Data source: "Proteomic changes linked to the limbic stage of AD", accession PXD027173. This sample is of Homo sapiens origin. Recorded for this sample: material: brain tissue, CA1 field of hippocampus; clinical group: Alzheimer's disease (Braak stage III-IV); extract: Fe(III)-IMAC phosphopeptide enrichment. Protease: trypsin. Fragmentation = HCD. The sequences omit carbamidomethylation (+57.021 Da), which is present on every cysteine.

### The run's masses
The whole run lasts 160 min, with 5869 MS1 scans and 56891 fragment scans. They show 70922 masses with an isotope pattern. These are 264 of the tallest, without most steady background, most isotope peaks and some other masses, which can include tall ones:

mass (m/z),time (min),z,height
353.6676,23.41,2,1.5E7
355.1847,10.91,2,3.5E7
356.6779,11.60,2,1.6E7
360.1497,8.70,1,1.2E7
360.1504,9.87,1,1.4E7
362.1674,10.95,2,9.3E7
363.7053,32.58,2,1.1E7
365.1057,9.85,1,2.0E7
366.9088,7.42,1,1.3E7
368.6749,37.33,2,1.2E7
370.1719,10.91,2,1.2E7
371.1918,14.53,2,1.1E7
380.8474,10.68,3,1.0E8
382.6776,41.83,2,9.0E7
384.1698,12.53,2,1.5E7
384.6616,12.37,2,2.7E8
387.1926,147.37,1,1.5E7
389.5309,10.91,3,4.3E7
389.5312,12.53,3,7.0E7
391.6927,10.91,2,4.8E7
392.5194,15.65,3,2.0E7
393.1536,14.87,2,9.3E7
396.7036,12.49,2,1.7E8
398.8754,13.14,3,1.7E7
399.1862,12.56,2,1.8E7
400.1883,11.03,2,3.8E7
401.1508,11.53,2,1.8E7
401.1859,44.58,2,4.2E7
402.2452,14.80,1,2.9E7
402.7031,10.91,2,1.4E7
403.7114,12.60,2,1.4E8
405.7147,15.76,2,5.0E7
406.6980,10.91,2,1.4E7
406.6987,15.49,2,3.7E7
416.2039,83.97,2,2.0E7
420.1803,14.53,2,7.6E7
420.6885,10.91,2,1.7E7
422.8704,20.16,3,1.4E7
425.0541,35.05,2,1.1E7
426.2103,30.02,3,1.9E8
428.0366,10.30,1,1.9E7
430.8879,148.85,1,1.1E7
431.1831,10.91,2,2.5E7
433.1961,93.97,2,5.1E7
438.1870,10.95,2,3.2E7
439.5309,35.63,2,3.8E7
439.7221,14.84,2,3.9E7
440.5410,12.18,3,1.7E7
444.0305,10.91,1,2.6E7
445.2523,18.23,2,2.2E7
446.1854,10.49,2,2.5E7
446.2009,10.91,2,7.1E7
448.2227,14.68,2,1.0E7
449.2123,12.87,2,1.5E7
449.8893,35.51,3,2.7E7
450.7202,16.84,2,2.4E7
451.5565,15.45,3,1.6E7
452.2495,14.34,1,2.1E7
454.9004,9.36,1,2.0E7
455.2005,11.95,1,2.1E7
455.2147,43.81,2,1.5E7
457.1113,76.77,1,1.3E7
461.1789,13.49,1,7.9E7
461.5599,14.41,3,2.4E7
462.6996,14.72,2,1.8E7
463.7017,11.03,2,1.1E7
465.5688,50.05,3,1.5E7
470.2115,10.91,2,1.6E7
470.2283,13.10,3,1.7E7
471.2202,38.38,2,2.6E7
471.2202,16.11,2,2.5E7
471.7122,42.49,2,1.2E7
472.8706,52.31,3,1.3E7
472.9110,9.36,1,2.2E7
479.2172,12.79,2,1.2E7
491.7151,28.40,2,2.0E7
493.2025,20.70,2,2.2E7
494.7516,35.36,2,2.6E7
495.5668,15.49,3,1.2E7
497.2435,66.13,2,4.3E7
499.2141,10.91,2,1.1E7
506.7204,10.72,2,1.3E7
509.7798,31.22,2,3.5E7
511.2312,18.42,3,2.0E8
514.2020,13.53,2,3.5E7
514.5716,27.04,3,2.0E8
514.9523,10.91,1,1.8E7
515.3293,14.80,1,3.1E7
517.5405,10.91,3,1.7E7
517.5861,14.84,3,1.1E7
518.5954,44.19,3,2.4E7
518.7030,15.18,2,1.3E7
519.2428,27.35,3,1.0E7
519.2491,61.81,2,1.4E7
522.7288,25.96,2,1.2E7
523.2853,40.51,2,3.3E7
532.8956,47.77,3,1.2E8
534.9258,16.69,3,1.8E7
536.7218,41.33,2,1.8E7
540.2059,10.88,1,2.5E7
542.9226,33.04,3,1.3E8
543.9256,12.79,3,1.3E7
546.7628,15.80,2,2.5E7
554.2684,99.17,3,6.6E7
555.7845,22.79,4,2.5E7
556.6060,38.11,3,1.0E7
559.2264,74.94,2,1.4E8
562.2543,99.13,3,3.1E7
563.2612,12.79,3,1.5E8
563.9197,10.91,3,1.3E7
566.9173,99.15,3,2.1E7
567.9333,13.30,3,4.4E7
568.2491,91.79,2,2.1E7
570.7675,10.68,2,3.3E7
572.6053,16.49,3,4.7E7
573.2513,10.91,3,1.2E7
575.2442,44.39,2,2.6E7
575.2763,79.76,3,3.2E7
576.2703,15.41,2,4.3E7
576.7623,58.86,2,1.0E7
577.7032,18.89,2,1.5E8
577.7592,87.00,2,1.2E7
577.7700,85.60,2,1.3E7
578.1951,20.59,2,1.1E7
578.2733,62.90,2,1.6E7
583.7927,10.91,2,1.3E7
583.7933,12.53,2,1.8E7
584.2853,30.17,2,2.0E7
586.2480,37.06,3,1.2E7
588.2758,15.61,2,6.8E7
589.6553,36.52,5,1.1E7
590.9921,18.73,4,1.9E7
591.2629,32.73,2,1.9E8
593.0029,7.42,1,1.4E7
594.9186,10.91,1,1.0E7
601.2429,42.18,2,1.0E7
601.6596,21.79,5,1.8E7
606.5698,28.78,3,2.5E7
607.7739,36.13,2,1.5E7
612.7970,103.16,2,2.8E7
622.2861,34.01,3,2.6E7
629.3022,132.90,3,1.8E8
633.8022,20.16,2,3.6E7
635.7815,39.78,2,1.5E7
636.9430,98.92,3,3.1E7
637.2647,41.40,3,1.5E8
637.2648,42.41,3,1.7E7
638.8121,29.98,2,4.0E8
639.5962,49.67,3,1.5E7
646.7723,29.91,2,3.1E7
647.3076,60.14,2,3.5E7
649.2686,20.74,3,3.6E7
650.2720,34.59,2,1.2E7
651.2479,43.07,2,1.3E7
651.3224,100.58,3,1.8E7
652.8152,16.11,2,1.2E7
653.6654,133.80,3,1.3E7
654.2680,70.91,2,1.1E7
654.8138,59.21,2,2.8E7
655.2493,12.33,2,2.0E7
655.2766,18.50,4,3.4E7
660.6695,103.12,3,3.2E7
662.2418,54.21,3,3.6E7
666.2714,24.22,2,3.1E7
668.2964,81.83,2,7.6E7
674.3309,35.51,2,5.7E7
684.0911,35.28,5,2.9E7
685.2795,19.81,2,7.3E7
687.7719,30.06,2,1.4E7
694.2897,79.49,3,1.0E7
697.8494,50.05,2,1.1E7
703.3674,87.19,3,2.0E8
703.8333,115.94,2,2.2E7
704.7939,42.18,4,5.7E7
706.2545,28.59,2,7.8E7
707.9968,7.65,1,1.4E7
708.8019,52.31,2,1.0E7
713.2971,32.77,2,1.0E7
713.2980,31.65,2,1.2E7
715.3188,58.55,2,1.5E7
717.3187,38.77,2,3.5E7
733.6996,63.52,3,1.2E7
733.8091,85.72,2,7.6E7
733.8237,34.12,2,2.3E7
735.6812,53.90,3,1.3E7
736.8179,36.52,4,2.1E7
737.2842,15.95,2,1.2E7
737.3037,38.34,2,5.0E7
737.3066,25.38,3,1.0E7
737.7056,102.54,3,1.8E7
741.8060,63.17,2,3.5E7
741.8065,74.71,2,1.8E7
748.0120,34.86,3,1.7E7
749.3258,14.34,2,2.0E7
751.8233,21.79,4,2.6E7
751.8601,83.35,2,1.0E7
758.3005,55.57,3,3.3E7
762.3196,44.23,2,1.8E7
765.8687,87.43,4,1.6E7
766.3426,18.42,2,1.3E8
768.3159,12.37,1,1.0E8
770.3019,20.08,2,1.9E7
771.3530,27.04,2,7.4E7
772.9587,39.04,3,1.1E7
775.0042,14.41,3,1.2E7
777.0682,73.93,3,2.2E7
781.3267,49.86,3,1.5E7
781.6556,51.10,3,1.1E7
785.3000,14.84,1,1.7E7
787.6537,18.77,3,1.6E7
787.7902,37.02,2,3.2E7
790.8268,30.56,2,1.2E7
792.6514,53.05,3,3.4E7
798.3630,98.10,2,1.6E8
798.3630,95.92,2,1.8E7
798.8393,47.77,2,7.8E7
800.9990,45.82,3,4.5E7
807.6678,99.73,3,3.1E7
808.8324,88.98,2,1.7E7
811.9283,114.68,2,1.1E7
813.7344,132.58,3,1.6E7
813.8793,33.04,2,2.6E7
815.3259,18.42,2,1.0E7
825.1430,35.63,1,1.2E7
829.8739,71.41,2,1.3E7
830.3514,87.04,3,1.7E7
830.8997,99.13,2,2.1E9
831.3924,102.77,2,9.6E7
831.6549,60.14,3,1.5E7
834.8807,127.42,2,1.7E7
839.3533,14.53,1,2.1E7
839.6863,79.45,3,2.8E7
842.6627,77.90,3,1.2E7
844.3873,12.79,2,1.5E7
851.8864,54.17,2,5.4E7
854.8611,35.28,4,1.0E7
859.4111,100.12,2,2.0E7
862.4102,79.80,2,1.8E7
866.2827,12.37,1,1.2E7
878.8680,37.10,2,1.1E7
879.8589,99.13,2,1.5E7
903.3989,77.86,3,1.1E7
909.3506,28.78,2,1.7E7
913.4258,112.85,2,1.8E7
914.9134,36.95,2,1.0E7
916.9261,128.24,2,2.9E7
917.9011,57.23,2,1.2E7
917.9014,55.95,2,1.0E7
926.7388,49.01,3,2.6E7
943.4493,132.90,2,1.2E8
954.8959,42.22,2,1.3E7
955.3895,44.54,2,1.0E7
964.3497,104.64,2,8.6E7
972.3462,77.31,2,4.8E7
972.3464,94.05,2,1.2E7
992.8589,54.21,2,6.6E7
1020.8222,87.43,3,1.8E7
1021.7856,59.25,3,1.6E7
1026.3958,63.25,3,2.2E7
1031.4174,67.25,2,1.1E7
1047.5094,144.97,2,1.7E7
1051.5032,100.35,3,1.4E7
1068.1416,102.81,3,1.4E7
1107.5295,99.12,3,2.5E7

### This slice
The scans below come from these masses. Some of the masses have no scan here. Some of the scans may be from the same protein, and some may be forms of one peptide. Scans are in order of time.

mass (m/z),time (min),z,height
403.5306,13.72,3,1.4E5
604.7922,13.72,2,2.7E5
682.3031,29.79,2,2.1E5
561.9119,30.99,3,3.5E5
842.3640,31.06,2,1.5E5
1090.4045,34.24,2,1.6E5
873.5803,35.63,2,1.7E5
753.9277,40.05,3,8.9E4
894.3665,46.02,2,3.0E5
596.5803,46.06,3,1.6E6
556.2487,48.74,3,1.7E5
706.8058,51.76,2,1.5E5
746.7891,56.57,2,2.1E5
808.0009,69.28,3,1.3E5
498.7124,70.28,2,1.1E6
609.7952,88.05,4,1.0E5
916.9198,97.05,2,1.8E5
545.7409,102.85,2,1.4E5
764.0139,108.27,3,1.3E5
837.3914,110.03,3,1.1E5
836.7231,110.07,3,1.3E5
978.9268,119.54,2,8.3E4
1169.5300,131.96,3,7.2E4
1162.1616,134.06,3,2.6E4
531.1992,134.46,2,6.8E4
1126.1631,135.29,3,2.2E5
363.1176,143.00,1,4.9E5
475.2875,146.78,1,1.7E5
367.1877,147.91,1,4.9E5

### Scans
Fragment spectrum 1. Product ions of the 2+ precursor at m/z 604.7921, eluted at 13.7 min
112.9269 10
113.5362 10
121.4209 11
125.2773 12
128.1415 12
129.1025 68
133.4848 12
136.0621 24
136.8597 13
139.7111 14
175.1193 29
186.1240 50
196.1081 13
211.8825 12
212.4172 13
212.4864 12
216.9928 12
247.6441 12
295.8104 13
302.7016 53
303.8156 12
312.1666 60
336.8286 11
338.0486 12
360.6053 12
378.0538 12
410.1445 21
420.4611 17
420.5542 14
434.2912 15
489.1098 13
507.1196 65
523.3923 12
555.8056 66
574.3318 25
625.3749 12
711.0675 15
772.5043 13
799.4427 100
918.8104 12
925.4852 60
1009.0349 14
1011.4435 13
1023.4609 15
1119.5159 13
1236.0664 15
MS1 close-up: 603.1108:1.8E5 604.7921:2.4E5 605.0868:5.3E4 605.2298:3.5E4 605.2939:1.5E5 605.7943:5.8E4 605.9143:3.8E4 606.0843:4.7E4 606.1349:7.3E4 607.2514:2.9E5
Labelled peaks: y1 (175.1193), y5 (574.3318), y7 (799.4427), y9 (1023.4609), b2 (186.1240), b4 (410.1445), y9-H3PO4 (925.4852), b4-H3PO4 (312.1666), precursor-H3PO4++ (555.8056)
Best hit: GKGS(+79.97)PQAQTVR (prob. 90%)
Source protein: Potassium voltage-gated channel subfamily KQT member 2 (KCNQ2, O43526)

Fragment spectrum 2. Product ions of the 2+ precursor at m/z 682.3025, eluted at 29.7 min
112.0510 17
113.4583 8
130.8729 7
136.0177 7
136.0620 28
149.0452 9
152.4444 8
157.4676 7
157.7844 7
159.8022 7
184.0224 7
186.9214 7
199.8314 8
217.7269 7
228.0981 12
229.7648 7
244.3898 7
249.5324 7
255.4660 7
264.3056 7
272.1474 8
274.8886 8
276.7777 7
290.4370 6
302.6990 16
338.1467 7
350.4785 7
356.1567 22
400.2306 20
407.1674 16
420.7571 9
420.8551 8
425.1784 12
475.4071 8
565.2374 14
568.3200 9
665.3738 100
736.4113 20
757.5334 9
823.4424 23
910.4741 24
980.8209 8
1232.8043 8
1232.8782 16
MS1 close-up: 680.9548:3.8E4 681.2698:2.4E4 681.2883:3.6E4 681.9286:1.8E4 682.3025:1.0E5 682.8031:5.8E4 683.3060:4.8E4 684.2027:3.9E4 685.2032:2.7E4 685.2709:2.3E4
Labelled peaks: y4 (400.2306), y6 (568.3200), y7 (665.3738), y8 (736.4113), y9 (823.4424), y10 (910.4741), b3-H3PO4 (228.0981), b4-H3PO4 (356.1567)
Best hit: SS(+79.97)AQSSAPPAPGAR (prob. 50%) / S(+79.97)SAQSSAPPAPGAR (prob. 45%)
Source protein: MAP6 domain-containing protein 1 (MAP6D1, Q9H9H5)

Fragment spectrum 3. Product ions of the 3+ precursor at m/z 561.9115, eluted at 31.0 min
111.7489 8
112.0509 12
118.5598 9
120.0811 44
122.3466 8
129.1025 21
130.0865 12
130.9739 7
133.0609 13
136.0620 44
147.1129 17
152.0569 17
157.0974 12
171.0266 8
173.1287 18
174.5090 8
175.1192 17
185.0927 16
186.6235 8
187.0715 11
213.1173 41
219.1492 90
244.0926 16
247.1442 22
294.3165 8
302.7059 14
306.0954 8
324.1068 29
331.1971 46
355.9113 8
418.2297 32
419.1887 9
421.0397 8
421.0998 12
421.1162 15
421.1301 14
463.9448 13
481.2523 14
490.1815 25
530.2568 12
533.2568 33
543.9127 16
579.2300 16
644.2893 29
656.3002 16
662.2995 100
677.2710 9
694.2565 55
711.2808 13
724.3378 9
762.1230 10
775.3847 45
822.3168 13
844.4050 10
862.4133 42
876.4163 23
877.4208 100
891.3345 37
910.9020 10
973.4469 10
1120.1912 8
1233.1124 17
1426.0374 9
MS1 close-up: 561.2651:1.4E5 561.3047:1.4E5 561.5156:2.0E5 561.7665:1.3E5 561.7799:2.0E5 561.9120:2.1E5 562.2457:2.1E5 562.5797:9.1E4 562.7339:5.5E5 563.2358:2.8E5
Labelled peaks: y1 (147.1129), y3 (331.1971), y4 (418.2297), y5 (533.2568), y6 (662.2995), y7 (775.3847), y8 (862.4133), b2 (324.1068), b5 (579.2300), b6 (694.2565), b7 (822.3168), b12++ (677.2710), y1-H2O (129.1025), y1-NH3 (130.0865), y3-H2O++ (157.0974), y6-H2O (644.2893), y8-H2O (844.4050), y9-NH3 (973.4469), b2-H2O (306.0954), b4-H2O (490.1815), b5-H3PO4 (481.2523), b7-H3PO4 (724.3378), b8-H2O (891.3345), internal PS (185.0927), internal AD (187.0715), internal DQ (244.0926)
Best hit: RS(+79.97)PSADQSLEDSPSK (prob. 98%)
Source protein: Potassium voltage-gated channel subfamily KQT member 2 (KCNQ2, O43526)

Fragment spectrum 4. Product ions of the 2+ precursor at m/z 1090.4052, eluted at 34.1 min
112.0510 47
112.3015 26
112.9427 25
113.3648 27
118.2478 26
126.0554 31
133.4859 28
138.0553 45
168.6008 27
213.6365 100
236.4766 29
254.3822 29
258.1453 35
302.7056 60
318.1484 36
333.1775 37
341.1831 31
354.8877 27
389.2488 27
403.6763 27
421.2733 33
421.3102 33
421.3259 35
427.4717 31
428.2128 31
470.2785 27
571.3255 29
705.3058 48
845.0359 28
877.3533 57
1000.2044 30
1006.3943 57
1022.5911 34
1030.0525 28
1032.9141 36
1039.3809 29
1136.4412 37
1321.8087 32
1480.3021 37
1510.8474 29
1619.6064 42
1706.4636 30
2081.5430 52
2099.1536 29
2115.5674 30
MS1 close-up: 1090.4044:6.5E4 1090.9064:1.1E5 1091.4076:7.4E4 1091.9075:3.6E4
Labelled peaks: y3 (333.1775), y6 (705.3058), y8 (877.3533), y9 (1006.3943), b3 (258.1453), b4-H2O (341.1831), b5-H2O (428.2128)
Best hit: TGVTSTSDS(+79.97)EEEGDDQEGEK (prob. 35%) / TGVTSTS(+79.97)DSEEEGDDQEGEK (prob. 25%) / TGVTS(+79.97)TSDSEEEGDDQEGEK (prob. 15%) / TGVT(+79.97)STSDSEEEGDDQEGEK (prob. 10%)
Source protein: PC4 and SFRS1-interacting protein (PSIP1, O75475), if the peptide is right

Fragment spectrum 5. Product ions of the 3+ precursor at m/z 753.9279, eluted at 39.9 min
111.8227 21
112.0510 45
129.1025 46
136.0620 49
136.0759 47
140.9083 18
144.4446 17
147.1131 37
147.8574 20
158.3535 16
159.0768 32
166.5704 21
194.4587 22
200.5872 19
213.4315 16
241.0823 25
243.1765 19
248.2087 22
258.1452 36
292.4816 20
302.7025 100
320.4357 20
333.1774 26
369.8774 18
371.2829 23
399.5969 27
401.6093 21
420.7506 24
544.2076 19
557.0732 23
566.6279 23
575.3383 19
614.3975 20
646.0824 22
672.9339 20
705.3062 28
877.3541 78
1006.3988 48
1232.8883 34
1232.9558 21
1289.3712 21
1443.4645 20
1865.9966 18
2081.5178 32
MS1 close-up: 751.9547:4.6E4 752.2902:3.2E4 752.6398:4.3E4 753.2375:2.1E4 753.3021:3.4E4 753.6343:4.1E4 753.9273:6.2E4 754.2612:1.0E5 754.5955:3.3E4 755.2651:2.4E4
Labelled peaks: y1 (147.1131), y3 (333.1774), y6 (705.3062), y8 (877.3541), y9 (1006.3988), b2 (159.0768), b3 (258.1452), y1-H2O (129.1025)
Best hit: TGVTSTS(+79.97)DS(+79.97)EEEGDDQEGEK (prob. 20%) / TGVTS(+79.97)TSDS(+79.97)EEEGDDQEGEK (prob. 15%) / TGVTS(+79.97)TS(+79.97)DSEEEGDDQEGEK (prob. 15%) / TGVTST(+79.97)SDS(+79.97)EEEGDDQEGEK (prob. 10%)
Source protein: PC4 and SFRS1-interacting protein (PSIP1, O75475), if the peptide is right

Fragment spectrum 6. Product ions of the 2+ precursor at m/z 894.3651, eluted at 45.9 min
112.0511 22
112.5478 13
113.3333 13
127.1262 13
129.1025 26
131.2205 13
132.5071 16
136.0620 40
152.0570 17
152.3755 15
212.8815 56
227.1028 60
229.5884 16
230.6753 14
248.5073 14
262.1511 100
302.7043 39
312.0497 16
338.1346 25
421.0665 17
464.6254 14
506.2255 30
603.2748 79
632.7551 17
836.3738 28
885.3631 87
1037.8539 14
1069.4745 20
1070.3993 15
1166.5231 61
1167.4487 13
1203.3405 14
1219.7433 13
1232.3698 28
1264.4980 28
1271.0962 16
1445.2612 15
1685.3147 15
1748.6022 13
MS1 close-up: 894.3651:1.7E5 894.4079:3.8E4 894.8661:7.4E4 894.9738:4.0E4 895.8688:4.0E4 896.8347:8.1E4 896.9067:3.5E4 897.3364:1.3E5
Labelled peaks: y2 (262.1511), y4 (506.2255), y5 (603.2748), y8 (1070.3993), y9 (1167.4487), y10 (1264.4980), y10++ (632.7551), b2 (227.1028), y9-H3PO4 (1069.4745), y10-H3PO4 (1166.5231), b3-H2O (338.1346), precursor-H2O++ (885.3631)
Best hit: EPEPAPPYHS(+79.97)PEDSR (prob. 99%)
Source protein: Potassium voltage-gated channel subfamily KQT member 2 (KCNQ2, O43526)

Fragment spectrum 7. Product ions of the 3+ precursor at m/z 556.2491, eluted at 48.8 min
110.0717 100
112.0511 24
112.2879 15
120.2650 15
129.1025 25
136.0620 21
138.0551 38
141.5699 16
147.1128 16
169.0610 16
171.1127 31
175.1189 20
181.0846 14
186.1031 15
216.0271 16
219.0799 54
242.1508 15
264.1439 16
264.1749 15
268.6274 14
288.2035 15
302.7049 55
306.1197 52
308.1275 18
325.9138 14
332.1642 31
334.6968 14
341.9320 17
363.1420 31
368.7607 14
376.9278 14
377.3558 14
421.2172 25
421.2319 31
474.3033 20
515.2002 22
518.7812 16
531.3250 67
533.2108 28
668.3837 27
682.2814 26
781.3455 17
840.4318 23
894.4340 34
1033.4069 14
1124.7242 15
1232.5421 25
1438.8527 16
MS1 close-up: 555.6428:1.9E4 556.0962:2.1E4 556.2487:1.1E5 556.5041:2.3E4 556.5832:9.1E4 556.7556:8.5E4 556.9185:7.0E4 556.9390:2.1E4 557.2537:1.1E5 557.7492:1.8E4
Labelled peaks: y1 (175.1189), y4 (474.3033), y5 (531.3250), y6 (668.3837), y6++ (334.6968), y8 (840.4318), y10++ (518.7812), b2 (169.0610), b3 (306.1197), b4 (363.1420), b6-H3PO4 (533.2108), imm(H) (110.0717)
Best hit: (-17.03)-QGHGTS(+79.97)PVGDHGSLVR (prob. 80%) / (-17.03)-QGHGT(+79.97)SPVGDHGSLVR (prob. 15%)
Source protein: Potassium voltage-gated channel subfamily KQT member 2 (KCNQ2, O43526)

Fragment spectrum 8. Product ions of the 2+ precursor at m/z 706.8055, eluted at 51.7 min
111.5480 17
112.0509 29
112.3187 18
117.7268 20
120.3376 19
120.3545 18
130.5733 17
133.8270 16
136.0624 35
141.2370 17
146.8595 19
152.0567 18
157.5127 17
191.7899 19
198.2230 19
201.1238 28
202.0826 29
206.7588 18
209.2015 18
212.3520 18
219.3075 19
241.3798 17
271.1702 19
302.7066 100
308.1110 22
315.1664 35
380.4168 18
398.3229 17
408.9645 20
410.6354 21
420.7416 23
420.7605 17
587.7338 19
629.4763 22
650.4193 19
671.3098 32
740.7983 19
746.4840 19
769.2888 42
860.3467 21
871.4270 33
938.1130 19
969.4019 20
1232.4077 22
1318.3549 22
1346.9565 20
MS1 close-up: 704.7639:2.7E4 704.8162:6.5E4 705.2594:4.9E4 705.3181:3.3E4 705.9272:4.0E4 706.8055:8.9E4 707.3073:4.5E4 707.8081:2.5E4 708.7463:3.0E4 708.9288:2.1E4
Labelled peaks: y7 (769.2888), y9 (969.4019), b2 (202.0826), b3 (315.1664), y7-H3PO4 (671.3098), y9-H3PO4 (871.4270)
Best hit: NSLETVGTPDS(+79.97)GR (prob. 50%) / NSLETVGT(+79.97)PDSGR (prob. 40%)
Source protein: Synaptotagmin-7 (SYT7, O43581)

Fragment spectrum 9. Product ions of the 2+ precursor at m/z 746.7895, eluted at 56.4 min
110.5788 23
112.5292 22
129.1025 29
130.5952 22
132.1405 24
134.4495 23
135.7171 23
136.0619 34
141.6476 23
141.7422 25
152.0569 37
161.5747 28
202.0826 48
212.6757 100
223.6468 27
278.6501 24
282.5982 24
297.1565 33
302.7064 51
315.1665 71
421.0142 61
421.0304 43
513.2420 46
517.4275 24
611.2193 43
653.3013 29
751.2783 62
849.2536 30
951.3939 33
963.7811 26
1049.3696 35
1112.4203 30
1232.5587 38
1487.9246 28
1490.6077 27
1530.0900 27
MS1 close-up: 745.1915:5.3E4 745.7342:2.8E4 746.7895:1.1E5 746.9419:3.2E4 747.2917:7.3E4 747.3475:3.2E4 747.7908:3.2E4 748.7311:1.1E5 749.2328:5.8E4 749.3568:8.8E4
Labelled peaks: y5 (611.2193), y7 (849.2536), y9 (1049.3696), b2 (202.0826), b3 (315.1665), y5-H3PO4 (513.2420), y7-H3PO4 (751.2783), y9-H3PO4 (951.3939), b3-H2O (297.1565)
Best hit: NSLETVGT(+79.97)PDS(+79.97)GR (prob. 90%)
Source protein: Synaptotagmin-7 (SYT7, O43581)

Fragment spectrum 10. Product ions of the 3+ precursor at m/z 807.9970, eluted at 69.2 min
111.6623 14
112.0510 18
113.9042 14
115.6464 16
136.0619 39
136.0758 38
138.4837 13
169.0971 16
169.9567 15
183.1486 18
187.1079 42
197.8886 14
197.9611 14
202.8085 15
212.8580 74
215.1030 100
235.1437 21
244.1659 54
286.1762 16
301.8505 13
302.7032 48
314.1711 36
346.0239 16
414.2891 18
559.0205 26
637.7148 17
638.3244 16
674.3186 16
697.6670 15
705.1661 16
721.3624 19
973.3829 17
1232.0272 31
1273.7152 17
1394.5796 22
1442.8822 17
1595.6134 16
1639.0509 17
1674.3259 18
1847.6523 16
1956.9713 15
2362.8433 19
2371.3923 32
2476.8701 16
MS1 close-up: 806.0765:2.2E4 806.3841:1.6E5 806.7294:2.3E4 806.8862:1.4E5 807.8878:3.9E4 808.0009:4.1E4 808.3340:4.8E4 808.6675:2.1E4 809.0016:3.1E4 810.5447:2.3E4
Labelled peaks: y2 (244.1659), y3++ (187.1079), y5 (638.3244), y11 (1394.5796), y16++ (973.3829), b2 (215.1030), b3 (314.1711), y6-H3PO4 (721.3624), a3 (286.1762), imm(Y) (136.0758)
Best hit: VDVYDEGSYTCSVQT(+79.97)QHEPK (prob. 70%) / VDVYDEGSYTCS(+79.97)VQTQHEPK (prob. 15%)
Source protein: Limbic system-associated membrane protein (LSAMP, Q13449)

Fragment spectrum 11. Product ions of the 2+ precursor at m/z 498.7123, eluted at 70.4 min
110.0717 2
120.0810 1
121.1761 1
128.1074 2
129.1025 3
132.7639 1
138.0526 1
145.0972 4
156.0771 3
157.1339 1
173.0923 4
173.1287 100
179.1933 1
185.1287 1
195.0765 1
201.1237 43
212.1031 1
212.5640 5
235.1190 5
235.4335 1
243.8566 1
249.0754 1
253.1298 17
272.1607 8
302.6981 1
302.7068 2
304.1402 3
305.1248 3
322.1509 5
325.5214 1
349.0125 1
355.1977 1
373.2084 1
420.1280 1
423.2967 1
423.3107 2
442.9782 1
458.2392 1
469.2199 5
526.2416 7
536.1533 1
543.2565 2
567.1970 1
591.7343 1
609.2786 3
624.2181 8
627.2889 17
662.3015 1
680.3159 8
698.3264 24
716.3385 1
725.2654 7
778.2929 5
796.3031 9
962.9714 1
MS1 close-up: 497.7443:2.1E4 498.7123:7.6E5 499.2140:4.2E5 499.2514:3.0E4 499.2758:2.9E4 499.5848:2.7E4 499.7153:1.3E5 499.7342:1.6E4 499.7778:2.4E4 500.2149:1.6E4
Labelled peaks: y1 (156.0771), y2 (253.1298), y3 (420.1280), y4 (567.1970), y5 (624.2181), y6 (725.2654), y7 (796.3031), b2 (201.1237), b3 (272.1607), b4 (373.2084), y2-H2O (235.1190), y3-H3PO4 (322.1509), y4-H3PO4 (469.2199), y5-H3PO4 (526.2416), y6-H3PO4 (627.2889), y7-H3PO4 (698.3264), y7-H2O (778.2929), b4-H2O (355.1977), a2 (173.1287), internal AT-CO (145.0972), internal LA-CO (157.1339), internal AT (173.0923), internal LA (185.1287), imm(H) (110.0717), imm(F) (120.0810)
Best hit: SLATGFS(+79.97)PH (prob. 99%)
Source protein: WD repeat and FYVE domain-containing protein 1 (WDFY1, Q8IWB7)

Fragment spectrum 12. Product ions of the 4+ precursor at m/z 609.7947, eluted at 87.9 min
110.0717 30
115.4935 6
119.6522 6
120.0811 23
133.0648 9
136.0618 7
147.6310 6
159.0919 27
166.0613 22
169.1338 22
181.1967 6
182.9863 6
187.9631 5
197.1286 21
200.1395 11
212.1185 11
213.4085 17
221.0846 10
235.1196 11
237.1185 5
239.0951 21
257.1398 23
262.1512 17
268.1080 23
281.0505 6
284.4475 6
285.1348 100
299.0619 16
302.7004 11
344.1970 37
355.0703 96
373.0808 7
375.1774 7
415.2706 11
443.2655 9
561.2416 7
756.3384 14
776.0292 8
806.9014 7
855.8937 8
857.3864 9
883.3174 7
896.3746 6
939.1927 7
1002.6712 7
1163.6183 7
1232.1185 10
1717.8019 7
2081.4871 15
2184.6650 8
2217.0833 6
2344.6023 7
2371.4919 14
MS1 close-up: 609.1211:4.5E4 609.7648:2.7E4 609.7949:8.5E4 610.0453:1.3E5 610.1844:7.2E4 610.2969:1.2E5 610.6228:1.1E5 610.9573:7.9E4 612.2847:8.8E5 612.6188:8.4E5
Labelled peaks: y2 (262.1512), y6 (756.3384), y7 (857.3864), b2 (285.1348), a2 (257.1398), internal PVF (344.1970), internal PVFV (443.2655), imm(H) (110.0717), imm(F) (120.0811)
Best hit: FHPVFVPHS(+79.97)APAVLTHNNESR (prob. 60%)
Source protein: Isoform 4 of Serine/threonine-protein kinase WNK1 (WNK1, Q9H4A3-5) (or a close relative), if the peptide is right

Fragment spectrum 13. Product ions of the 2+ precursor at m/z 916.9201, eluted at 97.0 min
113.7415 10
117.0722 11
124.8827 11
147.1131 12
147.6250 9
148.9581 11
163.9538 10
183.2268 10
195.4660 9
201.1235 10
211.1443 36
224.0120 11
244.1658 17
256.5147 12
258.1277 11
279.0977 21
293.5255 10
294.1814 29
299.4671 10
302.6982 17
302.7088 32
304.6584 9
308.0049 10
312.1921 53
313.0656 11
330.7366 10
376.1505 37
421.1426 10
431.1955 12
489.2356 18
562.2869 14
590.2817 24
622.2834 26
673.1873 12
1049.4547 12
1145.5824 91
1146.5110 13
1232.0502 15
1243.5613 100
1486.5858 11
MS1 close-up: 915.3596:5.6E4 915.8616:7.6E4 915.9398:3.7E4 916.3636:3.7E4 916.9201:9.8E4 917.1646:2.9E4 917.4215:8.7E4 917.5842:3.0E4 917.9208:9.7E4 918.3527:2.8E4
Labelled peaks: y1 (147.1131), y2 (244.1658), y9 (1049.4547), y10 (1146.5110), y11 (1243.5613), y11++ (622.2834), b2 (279.0977), b3 (376.1505), b4 (489.2356), b5 (590.2817), y11-H3PO4 (1145.5824), a5 (562.2869), internal TV (201.1235), internal PL (211.1443), internal PLT-H2O (294.1814), internal PLT (312.1921)
Best hit: DYPLTPPPS(+79.97)PTVDEPK (prob. 65%) / DYPLTPPPSPT(+79.97)VDEPK (prob. 30%)
Source protein: Intermembrane lipid transfer protein VPS13D (VPS13D, Q5THJ4)

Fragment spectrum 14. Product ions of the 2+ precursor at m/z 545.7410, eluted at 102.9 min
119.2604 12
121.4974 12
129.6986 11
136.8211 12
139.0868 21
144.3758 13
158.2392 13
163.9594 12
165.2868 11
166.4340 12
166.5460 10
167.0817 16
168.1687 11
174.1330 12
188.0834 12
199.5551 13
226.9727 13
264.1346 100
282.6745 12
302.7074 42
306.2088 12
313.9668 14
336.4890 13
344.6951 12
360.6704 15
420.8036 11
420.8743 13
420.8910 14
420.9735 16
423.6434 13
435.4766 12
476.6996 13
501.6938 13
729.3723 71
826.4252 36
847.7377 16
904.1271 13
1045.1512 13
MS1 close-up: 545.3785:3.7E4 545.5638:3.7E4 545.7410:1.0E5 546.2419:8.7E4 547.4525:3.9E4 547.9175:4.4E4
Labelled peaks: y5 (729.3723), y6 (826.4252), b2-H3PO4 (167.0817), b3-H3PO4 (264.1346)
Best hit: S(+79.97)PPPFFYR (prob. 70%)
Source protein: Protein phosphatase Slingshot homolog 1 (SSH1, Q8WYL5), if the peptide is right

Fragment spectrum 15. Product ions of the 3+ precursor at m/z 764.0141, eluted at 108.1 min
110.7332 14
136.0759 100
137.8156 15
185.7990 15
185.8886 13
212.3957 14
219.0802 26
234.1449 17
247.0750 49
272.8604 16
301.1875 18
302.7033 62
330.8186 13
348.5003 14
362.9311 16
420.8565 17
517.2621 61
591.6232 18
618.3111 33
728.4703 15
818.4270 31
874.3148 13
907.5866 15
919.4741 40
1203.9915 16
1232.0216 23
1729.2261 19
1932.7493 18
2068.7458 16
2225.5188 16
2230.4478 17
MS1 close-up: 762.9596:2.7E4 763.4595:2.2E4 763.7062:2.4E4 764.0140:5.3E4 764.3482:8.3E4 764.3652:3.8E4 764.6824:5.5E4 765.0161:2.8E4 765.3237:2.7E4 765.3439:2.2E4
Labelled peaks: y2 (234.1449), y5 (517.2621), y6 (618.3111), y8 (818.4270), y9 (919.4741), b2 (247.0750), a2 (219.0802), imm(Y) (136.0759)
Best hit: MDYGEELRS(+79.97)PITSLTPGESK (prob. 85%)
Source protein: Synaptotagmin-11 (SYT11, Q9BT88)

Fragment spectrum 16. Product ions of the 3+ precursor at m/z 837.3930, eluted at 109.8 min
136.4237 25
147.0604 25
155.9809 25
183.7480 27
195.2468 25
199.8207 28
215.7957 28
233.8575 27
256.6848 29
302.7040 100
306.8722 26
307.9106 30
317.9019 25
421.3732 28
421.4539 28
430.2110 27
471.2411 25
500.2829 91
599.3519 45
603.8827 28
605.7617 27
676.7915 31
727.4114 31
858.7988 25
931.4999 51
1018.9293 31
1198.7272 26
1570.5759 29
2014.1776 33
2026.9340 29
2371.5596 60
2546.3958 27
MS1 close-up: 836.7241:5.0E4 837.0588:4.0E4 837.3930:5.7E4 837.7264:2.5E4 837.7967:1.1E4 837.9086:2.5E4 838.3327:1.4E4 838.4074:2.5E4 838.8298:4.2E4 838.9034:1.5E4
Labelled peaks: y4 (500.2829), y5 (599.3519), y6 (727.4114), y8 (931.4999), internal PGAGF (430.2110)
Best hit: VITTHTSGWDSS(+79.97)PGAGFQVPEVR as its M+2 isotope (prob. 30%) / VITTHTSGWDS(+79.97)SPGAGFQVPEVR as its M+2 isotope (prob. 10%) / VITTHTS(+79.97)GWDSSPGAGFQVPEVR as its M+2 isotope (prob. 5%)
Source protein: MAP6 domain-containing protein 1 (MAP6D1, Q9H9H5), if the peptide is right

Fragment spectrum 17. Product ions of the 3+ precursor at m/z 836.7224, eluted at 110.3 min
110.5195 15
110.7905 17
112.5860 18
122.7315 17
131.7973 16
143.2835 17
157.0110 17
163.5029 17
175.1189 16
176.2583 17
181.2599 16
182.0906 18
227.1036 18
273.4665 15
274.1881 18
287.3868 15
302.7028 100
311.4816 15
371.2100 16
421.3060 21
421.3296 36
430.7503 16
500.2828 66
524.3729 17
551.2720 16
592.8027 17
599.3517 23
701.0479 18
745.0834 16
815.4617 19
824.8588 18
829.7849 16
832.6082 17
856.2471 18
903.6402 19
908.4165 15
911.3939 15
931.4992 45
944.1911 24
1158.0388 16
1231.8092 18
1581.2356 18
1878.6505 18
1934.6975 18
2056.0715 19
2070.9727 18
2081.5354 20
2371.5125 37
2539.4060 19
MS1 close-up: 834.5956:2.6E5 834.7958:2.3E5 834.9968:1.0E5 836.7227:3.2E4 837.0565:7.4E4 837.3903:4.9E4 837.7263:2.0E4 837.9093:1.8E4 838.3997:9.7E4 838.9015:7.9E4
Labelled peaks: y1 (175.1189), y2 (274.1881), y4 (500.2828), y5 (599.3517), y8 (931.4992)
Best hit: VITTHTSGWDSS(+79.97)PGAGFQVPEVR (prob. 30%) / VITTHTSGWDS(+79.97)SPGAGFQVPEVR (prob. 15%) / VITTHTS(+79.97)GWDSSPGAGFQVPEVR (prob. 5%)
Source protein: MAP6 domain-containing protein 1 (MAP6D1, Q9H9H5), if the peptide is right

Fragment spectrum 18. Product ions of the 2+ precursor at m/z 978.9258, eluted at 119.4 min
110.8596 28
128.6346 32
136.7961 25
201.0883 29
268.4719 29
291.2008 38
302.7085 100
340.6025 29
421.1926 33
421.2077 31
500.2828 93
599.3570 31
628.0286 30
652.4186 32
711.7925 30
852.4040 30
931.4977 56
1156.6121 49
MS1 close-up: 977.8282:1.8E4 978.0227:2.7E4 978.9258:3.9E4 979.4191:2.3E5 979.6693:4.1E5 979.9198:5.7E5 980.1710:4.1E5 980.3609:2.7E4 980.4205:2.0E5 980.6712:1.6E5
Labelled peaks: y4 (500.2828), y5 (599.3570), y8 (931.4977), y11 (1156.6121)
Best hit: TSGWDSS(+79.97)PGAGFQVPEVR (prob. 40%) / TSGWDS(+79.97)SPGAGFQVPEVR (prob. 10%)
Source protein: MAP6 domain-containing protein 1 (MAP6D1, Q9H9H5), if the peptide is right

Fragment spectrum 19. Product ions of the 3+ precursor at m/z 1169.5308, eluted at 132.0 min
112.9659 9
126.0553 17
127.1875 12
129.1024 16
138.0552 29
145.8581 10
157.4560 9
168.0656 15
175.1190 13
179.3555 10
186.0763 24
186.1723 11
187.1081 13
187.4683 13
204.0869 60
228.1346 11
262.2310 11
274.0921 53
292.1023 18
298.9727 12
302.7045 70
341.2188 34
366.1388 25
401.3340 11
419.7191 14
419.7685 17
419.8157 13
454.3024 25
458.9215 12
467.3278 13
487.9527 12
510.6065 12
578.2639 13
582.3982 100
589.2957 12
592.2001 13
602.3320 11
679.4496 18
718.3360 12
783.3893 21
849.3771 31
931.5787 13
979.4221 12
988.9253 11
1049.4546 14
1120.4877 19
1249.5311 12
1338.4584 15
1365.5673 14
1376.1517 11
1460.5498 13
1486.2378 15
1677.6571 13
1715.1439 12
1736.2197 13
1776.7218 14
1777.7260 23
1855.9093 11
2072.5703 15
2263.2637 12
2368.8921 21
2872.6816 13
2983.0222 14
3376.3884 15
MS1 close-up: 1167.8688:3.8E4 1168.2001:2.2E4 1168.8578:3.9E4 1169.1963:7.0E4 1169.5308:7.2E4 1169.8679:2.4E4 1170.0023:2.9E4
Labelled peaks: y1 (175.1190), y5 (589.2957), y6 (718.3360), y7 (849.3771), y9 (1049.4546), y10 (1120.4877), y11 (1249.5311), b6 (582.3982), b7 (679.4496), y15-H3PO4 (1677.6571), y16-H3PO4 (1776.7218), y18-H3PO4++ (988.9253), internal LGG (228.1346), internal LGGL (341.2188), y16-H3PO4 isotope (1777.7260)
Best hit: KLGGLLPPGGEGGPEATVVS(+79.97)DEDEAAEMEDEAVR as its M+2 isotope (prob. 90%)
Source protein: 1-phosphatidylinositol 4,5-bisphosphate phosphodiesterase delta-1 (PLCD1, P51178)

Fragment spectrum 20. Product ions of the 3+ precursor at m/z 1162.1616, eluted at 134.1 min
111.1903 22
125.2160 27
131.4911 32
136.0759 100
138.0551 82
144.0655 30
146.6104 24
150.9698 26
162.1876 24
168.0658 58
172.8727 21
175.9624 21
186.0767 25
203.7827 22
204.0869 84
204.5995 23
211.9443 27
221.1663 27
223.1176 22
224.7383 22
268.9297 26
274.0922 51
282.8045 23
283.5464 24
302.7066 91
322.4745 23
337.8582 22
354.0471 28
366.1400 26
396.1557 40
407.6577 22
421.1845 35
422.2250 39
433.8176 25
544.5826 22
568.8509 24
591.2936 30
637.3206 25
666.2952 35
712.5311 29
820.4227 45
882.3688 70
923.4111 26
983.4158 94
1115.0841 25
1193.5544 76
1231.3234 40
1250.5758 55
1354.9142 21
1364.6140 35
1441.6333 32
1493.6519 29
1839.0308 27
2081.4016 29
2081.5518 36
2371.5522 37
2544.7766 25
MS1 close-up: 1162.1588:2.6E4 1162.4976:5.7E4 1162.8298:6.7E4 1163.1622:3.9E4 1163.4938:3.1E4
Labelled peaks: y4 (422.2250), y6 (666.2952), y8 (882.3688), y9 (983.4158), y11 (1193.5544), y12 (1250.5758), y13 (1364.6140), y14 (1493.6519), b7 (820.4227), y17-H2O++ (923.4111), b3-H2O (396.1557), internal PPLVDD (637.3206), imm(Y) (136.0759)
Best hit: YSYPPLVDDDFQT(+79.97)PLCENGPITSEDETSSK (prob. 85%) / YS(+79.97)YPPLVDDDFQTPLCENGPITSEDETSSK (prob. 5%)
Source protein: Motile sperm domain-containing protein 2 (MOSPD2, Q8NHP6)

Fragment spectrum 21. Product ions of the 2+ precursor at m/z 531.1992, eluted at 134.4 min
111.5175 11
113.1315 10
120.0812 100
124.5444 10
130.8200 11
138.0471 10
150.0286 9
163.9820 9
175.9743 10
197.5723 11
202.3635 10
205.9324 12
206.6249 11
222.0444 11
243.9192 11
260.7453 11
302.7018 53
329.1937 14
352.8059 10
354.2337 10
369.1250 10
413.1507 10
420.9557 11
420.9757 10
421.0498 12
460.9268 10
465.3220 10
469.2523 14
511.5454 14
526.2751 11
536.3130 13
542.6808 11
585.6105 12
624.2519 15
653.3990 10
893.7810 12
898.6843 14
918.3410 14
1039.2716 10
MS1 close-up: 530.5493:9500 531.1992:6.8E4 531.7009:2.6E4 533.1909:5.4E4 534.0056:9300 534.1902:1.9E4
Labelled peaks: y3 (329.1937), y5 (624.2519), y5-H3PO4 (526.2751)
Best hit: RGS(+79.97)GQS(+79.97)GPR (prob. 35%)
Source protein: Caprin-1 (CAPRIN1, Q14444), if the peptide is right

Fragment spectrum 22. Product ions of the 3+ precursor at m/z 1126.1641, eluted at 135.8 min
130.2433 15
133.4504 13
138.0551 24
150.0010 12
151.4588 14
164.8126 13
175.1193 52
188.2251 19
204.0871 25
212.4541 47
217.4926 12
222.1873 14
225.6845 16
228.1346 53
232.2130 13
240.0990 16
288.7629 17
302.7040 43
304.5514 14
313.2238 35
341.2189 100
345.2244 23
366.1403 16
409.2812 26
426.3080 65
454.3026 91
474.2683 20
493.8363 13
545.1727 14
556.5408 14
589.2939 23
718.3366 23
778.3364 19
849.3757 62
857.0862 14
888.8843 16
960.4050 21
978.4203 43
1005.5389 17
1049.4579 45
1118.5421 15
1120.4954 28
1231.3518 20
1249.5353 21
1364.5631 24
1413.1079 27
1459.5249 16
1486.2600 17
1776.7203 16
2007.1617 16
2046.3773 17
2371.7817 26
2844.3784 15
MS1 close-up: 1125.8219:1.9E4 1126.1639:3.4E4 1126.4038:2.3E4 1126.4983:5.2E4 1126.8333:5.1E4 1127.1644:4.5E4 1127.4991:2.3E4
Labelled peaks: y1 (175.1193), y3 (345.2244), y4 (474.2683), y5 (589.2939), y6 (718.3366), y7 (849.3757), y8 (978.4203), y9 (1049.4579), y10 (1120.4954), y11 (1249.5353), y12 (1364.5631), b3 (228.1346), b4 (341.2189), b5 (454.3026), b12 (1005.5389), y8-H2O (960.4050), y16-H3PO4 (1776.7203), y28-H3PO4++ (1413.1079), a4 (313.2238), a5 (426.3080), internal VVS(+79.97) (366.1403)
Best hit: LGGLLPPGGEGGPEATVVS(+79.97)DEDEAAEMEDEAVR (prob. 95%)
Source protein: 1-phosphatidylinositol 4,5-bisphosphate phosphodiesterase delta-1 (PLCD1, P51178)

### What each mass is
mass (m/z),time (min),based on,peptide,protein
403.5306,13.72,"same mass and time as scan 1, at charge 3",GKGS(+79.97)PQAQTVR,KCNQ2
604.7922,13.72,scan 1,GKGS(+79.97)PQAQTVR,KCNQ2
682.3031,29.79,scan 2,SS(+79.97)AQSSAPPAPGAR (site uncertain),MAP6D1
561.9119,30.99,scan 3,RS(+79.97)PSADQSLEDSPSK,KCNQ2
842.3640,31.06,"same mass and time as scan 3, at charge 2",RS(+79.97)PSADQSLEDSPSK,KCNQ2
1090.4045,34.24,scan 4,TGVTSTSDS(+79.97)EEEGDDQEGEK (only a guess),"PSIP1, if the peptide is right"
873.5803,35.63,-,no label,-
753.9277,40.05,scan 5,TGVTSTS(+79.97)DS(+79.97)EEEGDDQEGEK (only a guess),"PSIP1, if the peptide is right"
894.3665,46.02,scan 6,EPEPAPPYHS(+79.97)PEDSR,KCNQ2
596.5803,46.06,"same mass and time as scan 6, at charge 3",EPEPAPPYHS(+79.97)PEDSR,KCNQ2
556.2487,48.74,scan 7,(-17.03)-QGHGTS(+79.97)PVGDHGSLVR (site uncertain),KCNQ2
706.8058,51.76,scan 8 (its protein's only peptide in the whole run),NSLETVGTPDS(+79.97)GR (site uncertain),SYT7 (rests on one peptide)
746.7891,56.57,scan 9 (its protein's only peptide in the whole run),NSLETVGT(+79.97)PDS(+79.97)GR,SYT7 (rests on one peptide)
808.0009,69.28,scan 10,VDVYDEGSYTCSVQT(+79.97)QHEPK (site uncertain),LSAMP
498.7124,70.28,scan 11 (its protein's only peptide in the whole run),SLATGFS(+79.97)PH,WDFY1 (rests on one peptide)
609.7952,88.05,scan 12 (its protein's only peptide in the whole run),FHPVFVPHS(+79.97)APAVLTHNNESR (uncertain),"WNK1 (or a close relative), if the peptide is right (rests on one peptide)"
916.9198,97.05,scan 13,DYPLTPPPS(+79.97)PTVDEPK (site uncertain),VPS13D
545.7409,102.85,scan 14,S(+79.97)PPPFFYR (uncertain),"SSH1, if the peptide is right"
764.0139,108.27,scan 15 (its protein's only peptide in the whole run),MDYGEELRS(+79.97)PITSLTPGESK,SYT11 (rests on one peptide)
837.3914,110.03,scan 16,VITTHTSGWDSS(+79.97)PGAGFQVPEVR as its M+2 isotope (only a guess),"MAP6D1, if the peptide is right"
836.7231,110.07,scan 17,VITTHTSGWDSS(+79.97)PGAGFQVPEVR (only a guess),"MAP6D1, if the peptide is right"
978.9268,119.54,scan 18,TSGWDSS(+79.97)PGAGFQVPEVR (only a guess),"MAP6D1, if the peptide is right"
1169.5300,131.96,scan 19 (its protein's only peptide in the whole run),KLGGLLPPGGEGGPEATVVS(+79.97)DEDEAAEMEDEAVR as its M+2 isotope,PLCD1 (rests on one peptide)
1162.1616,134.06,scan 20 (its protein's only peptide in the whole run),YSYPPLVDDDFQT(+79.97)PLCENGPITSEDETSSK (site uncertain),MOSPD2 (rests on one peptide)
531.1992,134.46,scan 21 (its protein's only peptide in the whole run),RGS(+79.97)GQS(+79.97)GPR (only a guess),"CAPRIN1, if the peptide is right (rests on one peptide)"
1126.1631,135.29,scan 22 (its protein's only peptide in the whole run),LGGLLPPGGEGGPEATVVS(+79.97)DEDEAAEMEDEAVR,PLCD1 (rests on one peptide)
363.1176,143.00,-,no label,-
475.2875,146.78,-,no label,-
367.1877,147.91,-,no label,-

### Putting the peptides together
- Scans 1, 3, 6 and 7: 4 peptides of Potassium voltage-gated channel subfamily KQT member 2 (KCNQ2, O43526). These scans cover residues 454-479, 663-677 and 726-741 of its 872 residues.
- Scans 19 and 22: 2 peptides of 1-phosphatidylinositol 4,5-bisphosphate phosphodiesterase delta-1 (PLCD1, P51178). These scans cover residues 441-474 of its 756 residues.